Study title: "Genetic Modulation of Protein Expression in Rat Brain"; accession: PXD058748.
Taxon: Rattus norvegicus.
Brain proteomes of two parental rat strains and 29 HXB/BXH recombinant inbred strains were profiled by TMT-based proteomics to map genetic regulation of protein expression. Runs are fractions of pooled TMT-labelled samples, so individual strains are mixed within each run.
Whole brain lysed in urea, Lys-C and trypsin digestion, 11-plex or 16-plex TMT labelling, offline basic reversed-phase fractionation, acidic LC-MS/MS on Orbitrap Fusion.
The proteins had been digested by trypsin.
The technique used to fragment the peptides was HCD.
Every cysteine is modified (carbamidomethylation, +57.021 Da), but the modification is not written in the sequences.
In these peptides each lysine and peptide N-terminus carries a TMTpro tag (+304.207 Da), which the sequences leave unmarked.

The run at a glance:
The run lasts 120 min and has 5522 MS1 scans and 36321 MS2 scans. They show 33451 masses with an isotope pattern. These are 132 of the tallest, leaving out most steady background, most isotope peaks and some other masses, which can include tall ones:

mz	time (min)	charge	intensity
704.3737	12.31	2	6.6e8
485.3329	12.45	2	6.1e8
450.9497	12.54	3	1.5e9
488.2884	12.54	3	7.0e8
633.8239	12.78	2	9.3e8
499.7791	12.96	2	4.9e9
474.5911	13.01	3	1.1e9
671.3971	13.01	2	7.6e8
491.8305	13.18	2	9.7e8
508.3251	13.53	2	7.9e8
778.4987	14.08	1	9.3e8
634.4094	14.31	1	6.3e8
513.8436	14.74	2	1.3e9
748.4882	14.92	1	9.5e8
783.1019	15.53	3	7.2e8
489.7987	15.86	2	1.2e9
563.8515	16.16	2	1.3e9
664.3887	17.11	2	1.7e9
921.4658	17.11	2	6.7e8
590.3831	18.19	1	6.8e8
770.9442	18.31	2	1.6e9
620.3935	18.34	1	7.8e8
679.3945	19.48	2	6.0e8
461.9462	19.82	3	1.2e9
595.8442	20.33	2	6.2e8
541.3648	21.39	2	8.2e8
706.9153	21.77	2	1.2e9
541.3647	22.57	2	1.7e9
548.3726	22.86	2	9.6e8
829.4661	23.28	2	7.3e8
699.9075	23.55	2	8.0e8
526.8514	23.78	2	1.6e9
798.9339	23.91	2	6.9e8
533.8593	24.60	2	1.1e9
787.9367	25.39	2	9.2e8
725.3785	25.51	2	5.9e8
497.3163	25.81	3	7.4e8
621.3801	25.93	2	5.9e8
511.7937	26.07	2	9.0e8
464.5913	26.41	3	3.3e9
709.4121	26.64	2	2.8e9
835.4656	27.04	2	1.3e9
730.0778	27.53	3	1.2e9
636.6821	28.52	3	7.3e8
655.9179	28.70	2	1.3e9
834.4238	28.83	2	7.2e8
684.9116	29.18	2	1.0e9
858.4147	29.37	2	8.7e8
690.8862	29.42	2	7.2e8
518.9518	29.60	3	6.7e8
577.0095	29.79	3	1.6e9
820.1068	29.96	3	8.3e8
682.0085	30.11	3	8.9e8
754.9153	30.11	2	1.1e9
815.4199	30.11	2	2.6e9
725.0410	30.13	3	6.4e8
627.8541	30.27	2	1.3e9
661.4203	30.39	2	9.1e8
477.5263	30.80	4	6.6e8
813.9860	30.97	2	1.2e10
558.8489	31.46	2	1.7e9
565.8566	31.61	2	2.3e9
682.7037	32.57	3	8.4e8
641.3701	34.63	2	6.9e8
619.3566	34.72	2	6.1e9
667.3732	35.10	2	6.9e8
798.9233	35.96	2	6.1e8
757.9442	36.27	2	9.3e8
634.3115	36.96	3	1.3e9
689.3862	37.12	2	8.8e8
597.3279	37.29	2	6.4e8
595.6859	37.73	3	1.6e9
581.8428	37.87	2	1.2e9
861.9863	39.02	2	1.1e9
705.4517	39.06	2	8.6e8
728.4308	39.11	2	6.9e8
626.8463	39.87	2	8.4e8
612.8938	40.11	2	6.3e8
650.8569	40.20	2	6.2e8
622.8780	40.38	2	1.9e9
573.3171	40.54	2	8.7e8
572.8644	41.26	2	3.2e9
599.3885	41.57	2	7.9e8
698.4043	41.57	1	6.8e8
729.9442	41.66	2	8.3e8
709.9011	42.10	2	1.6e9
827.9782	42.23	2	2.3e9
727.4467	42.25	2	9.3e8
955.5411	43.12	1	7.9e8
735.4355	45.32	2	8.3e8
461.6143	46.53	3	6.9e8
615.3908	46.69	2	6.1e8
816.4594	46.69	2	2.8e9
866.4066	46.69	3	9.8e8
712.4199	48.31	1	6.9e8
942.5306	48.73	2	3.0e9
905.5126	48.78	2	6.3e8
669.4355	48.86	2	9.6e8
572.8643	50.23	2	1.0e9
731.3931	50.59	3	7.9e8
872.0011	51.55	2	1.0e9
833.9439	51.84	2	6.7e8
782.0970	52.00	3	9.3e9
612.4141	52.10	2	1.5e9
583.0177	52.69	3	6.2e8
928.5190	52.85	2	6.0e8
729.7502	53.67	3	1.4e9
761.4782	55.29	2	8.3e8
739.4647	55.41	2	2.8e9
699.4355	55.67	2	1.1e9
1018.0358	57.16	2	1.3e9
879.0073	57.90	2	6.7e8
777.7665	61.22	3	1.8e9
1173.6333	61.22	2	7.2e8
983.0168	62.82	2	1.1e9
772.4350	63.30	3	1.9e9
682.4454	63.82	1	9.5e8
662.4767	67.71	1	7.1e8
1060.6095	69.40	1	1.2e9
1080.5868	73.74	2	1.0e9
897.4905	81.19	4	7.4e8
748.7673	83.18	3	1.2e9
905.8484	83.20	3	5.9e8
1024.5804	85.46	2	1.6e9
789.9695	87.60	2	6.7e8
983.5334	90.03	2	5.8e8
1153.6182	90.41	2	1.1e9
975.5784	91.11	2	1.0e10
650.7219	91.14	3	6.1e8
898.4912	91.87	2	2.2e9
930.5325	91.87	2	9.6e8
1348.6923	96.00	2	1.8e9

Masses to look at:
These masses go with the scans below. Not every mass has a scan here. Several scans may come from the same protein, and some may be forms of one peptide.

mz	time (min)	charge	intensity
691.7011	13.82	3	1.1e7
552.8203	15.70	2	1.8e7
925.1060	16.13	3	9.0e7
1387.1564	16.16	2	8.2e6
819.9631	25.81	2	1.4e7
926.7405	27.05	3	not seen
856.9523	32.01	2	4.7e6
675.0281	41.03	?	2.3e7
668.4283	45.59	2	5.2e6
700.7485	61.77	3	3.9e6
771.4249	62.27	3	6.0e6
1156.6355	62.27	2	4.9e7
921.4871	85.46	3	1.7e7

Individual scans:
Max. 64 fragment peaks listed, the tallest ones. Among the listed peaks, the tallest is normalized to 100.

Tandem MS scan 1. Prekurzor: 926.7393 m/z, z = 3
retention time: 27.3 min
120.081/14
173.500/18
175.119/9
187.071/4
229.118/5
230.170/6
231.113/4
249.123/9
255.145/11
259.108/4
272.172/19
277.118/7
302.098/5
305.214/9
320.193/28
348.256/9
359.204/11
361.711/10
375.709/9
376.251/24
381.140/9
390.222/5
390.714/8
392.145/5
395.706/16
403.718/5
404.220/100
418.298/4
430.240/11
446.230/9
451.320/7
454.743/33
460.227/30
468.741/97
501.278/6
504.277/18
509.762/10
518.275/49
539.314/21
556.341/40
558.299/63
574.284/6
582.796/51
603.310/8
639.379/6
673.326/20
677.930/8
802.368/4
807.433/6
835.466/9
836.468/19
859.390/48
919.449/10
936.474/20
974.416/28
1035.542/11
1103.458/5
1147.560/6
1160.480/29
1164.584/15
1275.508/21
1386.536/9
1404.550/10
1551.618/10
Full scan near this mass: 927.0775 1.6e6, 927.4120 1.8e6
Possible sequences:
1) AYM(+15.99)QGEVEFEDGENGEDGAASPR | confident
Annotated peaks: 175.119 is y1 +R, 272.172 is y2 +P, 359.204 is y3 +S, 430.240 is y4 +A, 501.278 is y5 +A, 558.299 is y6 +G, 673.326 is y7 +D, 802.368 is y8 +E, 859.390 is y9 +G, 376.251 is b1 +A, 539.314 is b2 +Y, 255.145 is y2-NH3, 1386.536 is y14-NH3, 807.433 is b5-CH4SO, 936.474 is b6-CH4SO, 1035.542 is b7-CH4SO, 1164.584 is b8-CH4SO, 348.256 is a1, 302.098 is internal-EDG, 392.145 is internal-FED, 120.081 is Imm-F, 305.214 is tag ion

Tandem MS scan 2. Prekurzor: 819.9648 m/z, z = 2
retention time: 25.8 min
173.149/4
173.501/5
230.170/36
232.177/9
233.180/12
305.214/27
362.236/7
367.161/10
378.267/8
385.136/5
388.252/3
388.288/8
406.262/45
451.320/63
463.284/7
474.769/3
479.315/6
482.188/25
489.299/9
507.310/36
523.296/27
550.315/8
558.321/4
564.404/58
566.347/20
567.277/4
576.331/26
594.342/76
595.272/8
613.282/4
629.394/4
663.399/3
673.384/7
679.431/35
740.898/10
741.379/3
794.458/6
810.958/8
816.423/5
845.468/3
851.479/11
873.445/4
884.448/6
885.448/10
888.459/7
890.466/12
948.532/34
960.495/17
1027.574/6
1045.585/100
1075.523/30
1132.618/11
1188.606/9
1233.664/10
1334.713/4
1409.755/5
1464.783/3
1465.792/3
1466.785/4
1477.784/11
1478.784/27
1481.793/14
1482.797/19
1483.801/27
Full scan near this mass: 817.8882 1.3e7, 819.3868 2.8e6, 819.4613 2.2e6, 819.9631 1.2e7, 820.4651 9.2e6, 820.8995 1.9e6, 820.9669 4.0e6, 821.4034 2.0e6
Possible sequences:
1) TTSPPGDDIK | confident
Annotated peaks: 451.320 is y1 +K, 564.404 is y2 +I, 679.431 is y3 +D, 794.458 is y4 +D, 851.479 is y5 +G, 948.532 is y6 +P, 474.769 is y6(2+), 1045.585 is y7 +P, 523.296 is y7(2+), 1132.618 is y8 +S, 1233.664 is y9 +T, 406.262 is b1 +T, 507.310 is b2 +T, 594.342 is b3 +S, 845.468 is b6 +PPG, 960.495 is b7 +D, 1075.523 is b8 +D, 1188.606 is b9 +I, 1027.574 is y7-H2O, 489.299 is b2-H2O, 576.331 is b3-H2O, 673.384 is b4-H2O, 378.267 is a1, 479.315 is a2, 566.347 is a3, 810.958 is p-H2O(2+), 367.161 is internal-PPGD, 385.136 is internal-PGDD, 482.188 is internal-PPGDD, 595.272 is internal-PPGDDI, 305.214 is tag ion

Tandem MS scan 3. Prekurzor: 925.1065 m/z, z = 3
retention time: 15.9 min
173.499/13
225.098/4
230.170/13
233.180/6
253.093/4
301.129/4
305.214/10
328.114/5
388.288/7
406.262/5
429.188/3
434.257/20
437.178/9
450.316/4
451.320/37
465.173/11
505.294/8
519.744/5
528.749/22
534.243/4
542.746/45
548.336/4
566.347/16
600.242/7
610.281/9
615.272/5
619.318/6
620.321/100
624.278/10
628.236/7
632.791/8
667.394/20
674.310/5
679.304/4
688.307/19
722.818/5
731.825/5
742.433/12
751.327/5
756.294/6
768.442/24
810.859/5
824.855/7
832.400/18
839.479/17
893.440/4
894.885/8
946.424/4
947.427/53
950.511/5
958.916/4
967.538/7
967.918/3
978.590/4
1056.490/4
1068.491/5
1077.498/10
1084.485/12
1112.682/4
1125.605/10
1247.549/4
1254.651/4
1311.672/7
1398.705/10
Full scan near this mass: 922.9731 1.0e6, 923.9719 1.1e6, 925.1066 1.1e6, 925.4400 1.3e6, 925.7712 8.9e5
Possible sequences:
1) EADPDDHYQSGEGTQATTDK | confident
Annotated peaks: 451.320 is y1 +K, 566.347 is y2 +D, 667.394 is y3 +T, 768.442 is y4 +T, 839.479 is y5 +A, 967.538 is y6 +Q, 1125.605 is y8 +GT, 1254.651 is y9 +E, 1311.672 is y10 +G, 1398.705 is y11 +S, 1077.498 is y17(2+), 434.257 is b1 +E, 505.294 is b2 +A, 620.321 is b3 +D, 832.400 is b5 +PD, 947.427 is b6 +D, 1084.485 is b7 +H, 542.746 is b7(2+), 1247.549 is b8 +Y, 624.278 is b8(2+), 688.307 is b9(2+) +Q, 731.825 is b10(2+) +S, 824.855 is b12(2+) +GE, 967.918 is b15(2+) +GTQ, 548.336 is y2-H2O, 950.511 is y6-NH3, 619.318 is y9-NH3(2+), 1068.491 is y17-H2O(2+), 615.272 is b8-H2O(2+), 679.304 is b9-H2O(2+), 722.818 is b10-H2O(2+), 751.327 is b11-H2O(2+), 894.885 is b14-H2O(2+), 958.916 is b15-H2O(2+), 406.262 is a1, 1056.490 is a7, 225.098 is internal-DH-CO, 253.093 is internal-DH, 301.129 is internal-HY, 328.114 is internal-DPD, 429.188 is internal-HYQ, 465.173 is internal-PDDH, 628.236 is internal-PDDHY, 756.294 is internal-PDDHYQ, 305.214 is tag ion

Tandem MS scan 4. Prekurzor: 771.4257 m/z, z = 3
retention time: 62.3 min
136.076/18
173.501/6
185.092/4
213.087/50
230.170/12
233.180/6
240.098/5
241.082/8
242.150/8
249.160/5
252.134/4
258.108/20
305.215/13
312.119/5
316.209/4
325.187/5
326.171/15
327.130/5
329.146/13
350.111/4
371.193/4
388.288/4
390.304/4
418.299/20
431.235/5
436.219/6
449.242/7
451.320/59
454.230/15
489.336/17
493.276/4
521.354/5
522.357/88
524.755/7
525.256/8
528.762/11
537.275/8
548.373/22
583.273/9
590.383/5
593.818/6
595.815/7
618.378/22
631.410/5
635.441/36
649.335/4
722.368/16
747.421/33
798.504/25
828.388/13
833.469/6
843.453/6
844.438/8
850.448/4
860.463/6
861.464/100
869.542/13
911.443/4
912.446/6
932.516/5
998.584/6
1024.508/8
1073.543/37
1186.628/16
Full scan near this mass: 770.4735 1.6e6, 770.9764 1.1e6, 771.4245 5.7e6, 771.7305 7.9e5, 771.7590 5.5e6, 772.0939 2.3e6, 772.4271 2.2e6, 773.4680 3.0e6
Possible sequences:
1) LAEENPDLQEAYIAK | confident
Annotated peaks: 451.320 is y1 +K, 522.357 is y2 +A, 635.441 is y3 +I, 798.504 is y4 +Y, 869.542 is y5 +A, 998.584 is y6 +E, 418.299 is b1 +L, 489.336 is b2 +A, 618.378 is b3 +E, 747.421 is b4 +E, 861.464 is b5 +N, 1073.543 is b7 +PD, 1186.628 is b8 +L, 843.453 is b5-H2O, 844.438 is b5-NH3, 390.304 is a1, 590.383 is a3, 833.469 is a5, 185.092 is internal-PD-CO, 213.087 is internal-PD, 240.098 is internal-QE-H2O, 242.150 is internal-LQ, 258.108 is internal-QE, 326.171 is internal-PDL, 327.130 is internal-NPD, 329.146 is internal-QEA, 371.193 is internal-LQE, 454.230 is internal-PDLQ, 583.273 is internal-PDLQE, 136.076 is Imm-Y, 305.215 is tag ion

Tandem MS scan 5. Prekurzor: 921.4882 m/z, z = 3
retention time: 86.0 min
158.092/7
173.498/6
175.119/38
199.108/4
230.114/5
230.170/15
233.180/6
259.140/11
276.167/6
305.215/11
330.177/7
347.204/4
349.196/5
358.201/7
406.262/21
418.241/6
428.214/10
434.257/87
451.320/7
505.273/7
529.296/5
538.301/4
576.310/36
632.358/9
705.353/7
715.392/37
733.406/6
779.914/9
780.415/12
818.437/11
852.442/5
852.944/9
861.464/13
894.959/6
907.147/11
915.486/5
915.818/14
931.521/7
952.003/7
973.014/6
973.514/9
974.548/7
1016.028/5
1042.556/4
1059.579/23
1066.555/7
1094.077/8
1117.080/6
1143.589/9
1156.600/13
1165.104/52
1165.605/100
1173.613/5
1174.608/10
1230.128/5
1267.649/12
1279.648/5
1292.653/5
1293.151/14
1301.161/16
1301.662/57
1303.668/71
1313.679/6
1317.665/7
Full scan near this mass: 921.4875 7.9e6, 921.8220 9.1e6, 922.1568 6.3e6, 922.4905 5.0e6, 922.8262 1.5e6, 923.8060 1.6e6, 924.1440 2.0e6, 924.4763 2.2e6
Possible sequences:
1) EPTTQITEEVRDQLLEASAATR | confident
Annotated peaks: 175.119 is y1 +R, 276.167 is y2 +T, 347.204 is y3 +A, 418.241 is y4 +A, 505.273 is y5 +S, 576.310 is y6 +A, 705.353 is y7 +E, 818.437 is y8 +L, 931.521 is y9 +L, 1059.579 is y10 +Q, 1174.608 is y11 +D, 715.392 is y13(2+) +VR, 779.914 is y14(2+) +E, 894.959 is y16(2+) +TE, 1165.104 is y21(2+), 434.257 is b1 +E, 632.358 is b3 +PT, 733.406 is b4 +T, 861.464 is b5 +Q, 974.548 is b6 +I, 852.442 is b12(2+), 973.014 is b14(2+) +QL, 1094.077 is b16(2+) +LE, 158.092 is y1-NH3, 259.140 is y2-NH3, 330.177 is y3-NH3, 1042.556 is y10-NH3, 1156.600 is y11-H2O, 1313.679 is y12-NH3, 406.262 is a1, 915.486 is p-H2O(3+), 915.818 is p-NH3(3+), 199.108 is internal-PT, 230.114 is internal-TQ, 428.214 is internal-PTTQ, 305.215 is tag ion, 780.415 is y14(2+)+i, 852.944 is b12(2+)+i, 973.514 is b14(2+)+i, 1165.605 is y21(2+)+i

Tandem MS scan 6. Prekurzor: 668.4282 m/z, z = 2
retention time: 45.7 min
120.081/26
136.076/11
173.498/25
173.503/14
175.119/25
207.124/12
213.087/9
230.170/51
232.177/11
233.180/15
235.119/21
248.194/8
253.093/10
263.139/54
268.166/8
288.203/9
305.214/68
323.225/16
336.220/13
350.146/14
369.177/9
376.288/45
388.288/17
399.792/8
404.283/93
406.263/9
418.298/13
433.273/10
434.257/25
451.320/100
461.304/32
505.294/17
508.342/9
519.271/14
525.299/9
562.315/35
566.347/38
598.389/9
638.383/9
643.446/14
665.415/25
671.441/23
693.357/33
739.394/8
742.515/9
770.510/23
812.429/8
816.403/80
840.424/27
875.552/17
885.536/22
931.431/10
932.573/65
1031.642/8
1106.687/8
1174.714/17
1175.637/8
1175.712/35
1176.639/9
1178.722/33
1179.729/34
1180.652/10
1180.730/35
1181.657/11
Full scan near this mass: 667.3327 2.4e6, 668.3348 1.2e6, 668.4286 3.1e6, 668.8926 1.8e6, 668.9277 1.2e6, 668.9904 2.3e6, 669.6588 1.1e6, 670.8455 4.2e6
Possible sequences:
1) VGPLVDK | probable
Annotated peaks: 451.320 is y1 +K, 566.347 is y2 +D, 665.415 is y3 +V, 875.552 is y5 +PL, 932.573 is y6 +G, 404.283 is b1 +V, 461.304 is b2 +G, 671.441 is b4 +PL, 770.510 is b5 +V, 885.536 is b6 +D, 376.288 is a1, 643.446 is a4, 742.515 is a5, 268.166 is internal-GPL, 305.214 is tag ion
Further peaks fit a co-eluting peptide: QEMFPHDPAEALCR [z=3] - 175.119 is y1, 519.271 is y4, 562.315 is b2, 693.357 is b3, 816.403 is y7, 840.424 is b4, 931.431 is y8

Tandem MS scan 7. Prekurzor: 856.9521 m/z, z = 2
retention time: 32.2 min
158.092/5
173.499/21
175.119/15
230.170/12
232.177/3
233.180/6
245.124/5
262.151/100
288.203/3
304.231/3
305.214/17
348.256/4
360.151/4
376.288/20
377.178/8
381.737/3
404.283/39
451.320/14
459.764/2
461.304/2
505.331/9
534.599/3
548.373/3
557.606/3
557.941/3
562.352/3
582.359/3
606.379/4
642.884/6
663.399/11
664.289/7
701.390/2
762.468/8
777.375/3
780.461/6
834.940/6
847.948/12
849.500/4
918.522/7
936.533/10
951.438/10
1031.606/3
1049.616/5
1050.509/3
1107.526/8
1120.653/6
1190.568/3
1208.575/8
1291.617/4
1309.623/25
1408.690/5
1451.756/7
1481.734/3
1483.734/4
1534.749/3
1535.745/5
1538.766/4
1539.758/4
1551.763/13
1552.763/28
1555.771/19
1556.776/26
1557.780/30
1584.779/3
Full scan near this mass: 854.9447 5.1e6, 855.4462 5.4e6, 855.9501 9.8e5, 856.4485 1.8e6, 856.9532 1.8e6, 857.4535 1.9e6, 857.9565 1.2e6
Possible sequences:
1) VTTGVSSIASEDSR | confident
Annotated peaks: 175.119 is y1 +R, 262.151 is y2 +S, 377.178 is y3 +D, 664.289 is y6 +ASE, 777.375 is y7 +I, 951.438 is y9 +SS, 1050.509 is y10 +V, 1107.526 is y11 +G, 1208.575 is y12 +T, 1309.623 is y13 +T, 404.283 is b1 +V, 505.331 is b2 +T, 606.379 is b3 +T, 663.399 is b4 +G, 762.468 is b5 +V, 849.500 is b6 +S, 936.533 is b7 +S, 1049.616 is b8 +I, 1120.653 is b9 +A, 1451.756 is b12 +SED, 158.092 is y1-NH3, 245.124 is y2-NH3, 360.151 is y3-NH3, 1190.568 is y12-H2O, 1291.617 is y13-H2O, 918.522 is b7-H2O, 1031.606 is b8-H2O, 376.288 is a1, 847.948 is p-H2O(2+), 305.214 is tag ion

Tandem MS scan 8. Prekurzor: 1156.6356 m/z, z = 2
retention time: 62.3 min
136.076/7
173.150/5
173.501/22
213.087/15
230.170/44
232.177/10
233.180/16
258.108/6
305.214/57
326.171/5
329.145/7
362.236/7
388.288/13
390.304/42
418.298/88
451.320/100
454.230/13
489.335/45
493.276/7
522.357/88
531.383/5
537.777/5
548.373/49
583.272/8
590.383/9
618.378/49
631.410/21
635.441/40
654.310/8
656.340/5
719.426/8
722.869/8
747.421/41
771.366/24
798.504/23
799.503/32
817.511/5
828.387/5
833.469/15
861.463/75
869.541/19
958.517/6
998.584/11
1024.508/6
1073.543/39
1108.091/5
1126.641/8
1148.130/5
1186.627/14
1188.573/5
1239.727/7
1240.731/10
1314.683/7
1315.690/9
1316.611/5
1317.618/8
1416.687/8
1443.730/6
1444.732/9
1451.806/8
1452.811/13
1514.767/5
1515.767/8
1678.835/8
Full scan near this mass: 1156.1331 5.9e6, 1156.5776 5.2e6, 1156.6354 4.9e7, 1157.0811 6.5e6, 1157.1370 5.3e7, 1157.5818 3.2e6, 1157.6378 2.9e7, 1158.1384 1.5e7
The same neutral mass as scan 4, in a different charge state and at about the same time. Recurring here: that scan's b7, b8, y1, y2, y3, y4, y5 and y6.
Possible sequences:
1) LAEENPDLQEAYIAK | confident
Annotated peaks: 451.320 is y1 +K, 522.357 is y2 +A, 635.441 is y3 +I, 798.504 is y4 +Y, 869.541 is y5 +A, 998.584 is y6 +E, 1126.641 is y7 +Q, 1239.727 is y8 +L, 1451.806 is y10 +PD, 418.298 is b1 +L, 489.335 is b2 +A, 618.378 is b3 +E, 747.421 is b4 +E, 861.463 is b5 +N, 958.517 is b6 +P, 1073.543 is b7 +D, 1186.627 is b8 +L, 1314.683 is b9 +Q, 1443.730 is b10 +E, 1514.767 is b11 +A, 390.304 is a1, 590.383 is a3, 719.426 is a4, 833.469 is a5, 1148.130 is p-NH3(2+), 213.087 is internal-PD, 258.108 is internal-QE, 326.171 is internal-PDL, 329.145 is internal-QEA, 454.230 is internal-PDLQ, 583.272 is internal-PDLQE, 654.310 is internal-PDLQEA, 136.076 is Imm-Y, 305.214 is tag ion, 1240.731 is y8+i, 1315.690 is b9+i, 1444.732 is b10+i, 1452.811 is y10+i, 1515.767 is b11+i

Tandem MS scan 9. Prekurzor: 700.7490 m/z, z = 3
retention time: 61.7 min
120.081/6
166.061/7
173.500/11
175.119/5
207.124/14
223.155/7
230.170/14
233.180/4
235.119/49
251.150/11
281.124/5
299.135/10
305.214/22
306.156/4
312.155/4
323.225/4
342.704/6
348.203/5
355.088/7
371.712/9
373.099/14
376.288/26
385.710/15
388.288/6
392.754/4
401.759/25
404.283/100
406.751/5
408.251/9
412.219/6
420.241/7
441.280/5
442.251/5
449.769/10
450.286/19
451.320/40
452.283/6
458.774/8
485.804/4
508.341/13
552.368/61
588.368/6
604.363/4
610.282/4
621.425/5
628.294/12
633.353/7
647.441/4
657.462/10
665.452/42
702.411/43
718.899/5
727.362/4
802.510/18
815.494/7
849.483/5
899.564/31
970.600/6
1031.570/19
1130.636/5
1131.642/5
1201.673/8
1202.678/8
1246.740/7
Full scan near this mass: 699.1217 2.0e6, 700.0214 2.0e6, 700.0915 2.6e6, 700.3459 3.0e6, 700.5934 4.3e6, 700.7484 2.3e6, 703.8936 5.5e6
Possible sequences:
1) VPSNITDVAPHLTK | confident
Annotated peaks: 451.320 is y1 +K, 552.368 is y2 +T, 665.452 is y3 +L, 802.510 is y4 +H, 401.759 is y4(2+), 899.564 is y5 +P, 450.286 is y5(2+), 970.600 is y6 +A, 485.804 is y6(2+), 404.283 is b1 +V, 588.368 is b3 +PS, 702.411 is b4 +N, 815.494 is b5 +I, 1031.570 is b7 +TD, 1130.636 is b8 +V, 1201.673 is b9 +A, 647.441 is y3-H2O, 392.754 is y4-H2O(2+), 441.280 is y5-H2O(2+), 376.288 is a1, 207.124 is internal-PH-CO, 223.155 is internal-HL-CO, 235.119 is internal-PH, 251.150 is internal-HL, 281.124 is internal-PSN-H2O, 299.135 is internal-PSN, 306.156 is internal-APH, 348.203 is internal-PHL, 412.219 is internal-PSNI, 628.294 is internal-PSNITD, 305.214 is tag ion, 1131.642 is b8+i, 1202.678 is b9+i

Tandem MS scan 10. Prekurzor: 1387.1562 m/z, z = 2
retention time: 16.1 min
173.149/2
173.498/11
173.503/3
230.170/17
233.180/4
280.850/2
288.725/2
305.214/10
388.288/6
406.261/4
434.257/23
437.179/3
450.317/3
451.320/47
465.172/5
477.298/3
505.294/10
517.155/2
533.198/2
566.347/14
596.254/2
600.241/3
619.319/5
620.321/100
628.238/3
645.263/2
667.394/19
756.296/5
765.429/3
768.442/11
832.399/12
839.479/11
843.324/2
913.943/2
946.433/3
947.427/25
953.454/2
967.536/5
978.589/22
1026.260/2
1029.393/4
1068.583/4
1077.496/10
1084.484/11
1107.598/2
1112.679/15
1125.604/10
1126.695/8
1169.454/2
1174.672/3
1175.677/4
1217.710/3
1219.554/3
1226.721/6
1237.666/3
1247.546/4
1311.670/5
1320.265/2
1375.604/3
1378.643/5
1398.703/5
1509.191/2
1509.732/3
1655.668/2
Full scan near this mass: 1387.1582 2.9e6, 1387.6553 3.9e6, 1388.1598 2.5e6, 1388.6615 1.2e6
The same neutral mass as scan 3, at another charge and at about the same time. Recurring here: that scan's y3, y4, y5, y6, y8, y10, y11 and y17(2+).
Possible sequences:
1) EADPDDHYQSGEGTQATTDK | confident
Annotated peaks: 451.320 is y1 +K, 566.347 is y2 +D, 667.394 is y3 +T, 768.442 is y4 +T, 839.479 is y5 +A, 967.536 is y6 +Q, 1068.583 is y7 +T, 1125.604 is y8 +G, 1311.670 is y10 +GE, 1398.703 is y11 +S, 913.943 is y14(2+) +HYQ, 1077.496 is y17(2+) +PDD, 434.257 is b1 +E, 505.294 is b2 +A, 620.321 is b3 +D, 832.399 is b5 +PD, 947.427 is b6 +D, 1084.484 is b7 +H, 1247.546 is b8 +Y, 1375.604 is b9 +Q, 1107.598 is y8-H2O, 1509.732 is y12-NH3, 406.261 is a1, 477.298 is a2, 1219.554 is a8, 1378.643 is p-NH3(2+), 465.172 is internal-PDDH, 628.238 is internal-PDDHY, 756.296 is internal-PDDHYQ, 305.214 is tag ion

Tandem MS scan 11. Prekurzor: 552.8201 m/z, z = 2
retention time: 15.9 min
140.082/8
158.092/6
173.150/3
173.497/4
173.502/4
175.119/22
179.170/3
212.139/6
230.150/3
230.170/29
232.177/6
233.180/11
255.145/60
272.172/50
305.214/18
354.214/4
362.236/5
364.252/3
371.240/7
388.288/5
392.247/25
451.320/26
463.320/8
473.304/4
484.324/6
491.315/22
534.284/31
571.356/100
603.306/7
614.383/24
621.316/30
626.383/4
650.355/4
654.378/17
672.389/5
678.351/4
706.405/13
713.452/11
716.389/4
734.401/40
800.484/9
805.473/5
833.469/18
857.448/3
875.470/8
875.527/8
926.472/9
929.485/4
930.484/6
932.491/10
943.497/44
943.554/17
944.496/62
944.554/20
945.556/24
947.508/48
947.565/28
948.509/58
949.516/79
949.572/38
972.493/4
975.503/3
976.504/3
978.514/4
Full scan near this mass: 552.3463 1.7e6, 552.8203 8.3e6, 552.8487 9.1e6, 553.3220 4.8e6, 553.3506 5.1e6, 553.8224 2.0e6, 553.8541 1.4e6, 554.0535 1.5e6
Possible sequences:
1) GGDSLVPR | confident
Annotated peaks: 175.119 is y1 +R, 272.172 is y2 +P, 371.240 is y3 +V, 484.324 is y4 +L, 571.356 is y5 +S, 362.236 is b1 +G, 534.284 is b3 +GD, 621.316 is b4 +S, 734.401 is b5 +L, 833.469 is b6 +V, 158.092 is y1-NH3, 255.145 is y2-NH3, 354.214 is y3-NH3, 603.306 is b4-H2O, 716.389 is b5-H2O, 706.405 is a5, 805.473 is a6, 305.214 is tag ion

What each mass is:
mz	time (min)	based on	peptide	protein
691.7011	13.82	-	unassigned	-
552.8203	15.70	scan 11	GGDSLVPR	Itpr1
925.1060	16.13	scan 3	EADPDDHYQSGEGTQATTDK	Itpr1
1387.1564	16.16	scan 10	EADPDDHYQSGEGTQATTDK	Itpr1
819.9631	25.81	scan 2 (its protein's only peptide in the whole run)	TTSPPGDDIK	Dock1 (rests on one peptide)
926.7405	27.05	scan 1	AYM(+15.99)QGEVEFEDGENGEDGAASPR	Itpr1
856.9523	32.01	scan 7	VTTGVSSIASEDSR	Tenm2
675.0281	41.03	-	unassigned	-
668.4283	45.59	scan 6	VGPLVDK	Tenm2
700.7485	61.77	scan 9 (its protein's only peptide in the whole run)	VPSNITDVAPHLTK	Lrrc8d (rests on one peptide)
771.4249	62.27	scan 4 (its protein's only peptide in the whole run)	LAEENPDLQEAYIAK	Gdap1 (rests on one peptide)
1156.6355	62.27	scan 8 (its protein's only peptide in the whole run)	LAEENPDLQEAYIAK	Gdap1 (rests on one peptide)
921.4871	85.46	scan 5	EPTTQITEEVRDQLLEASAATR	Itpr1

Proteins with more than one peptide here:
- Scans 1, 3, 5, 10 and 11: 4 peptides of Inositol 1,4,5-trisphosphate-gated calcium channel ITPR1 (Itpr1, P29994). These scans cover residues 377-384, 1903-1924, 1933-1952 and 2128-2150 of its 2750 residues.
- Scans 6 and 7: 2 peptides of Teneurin-2 (Tenm2, Q9R1K2). These scans cover residues 2068-2074 and 2581-2594 of its 2774 residues.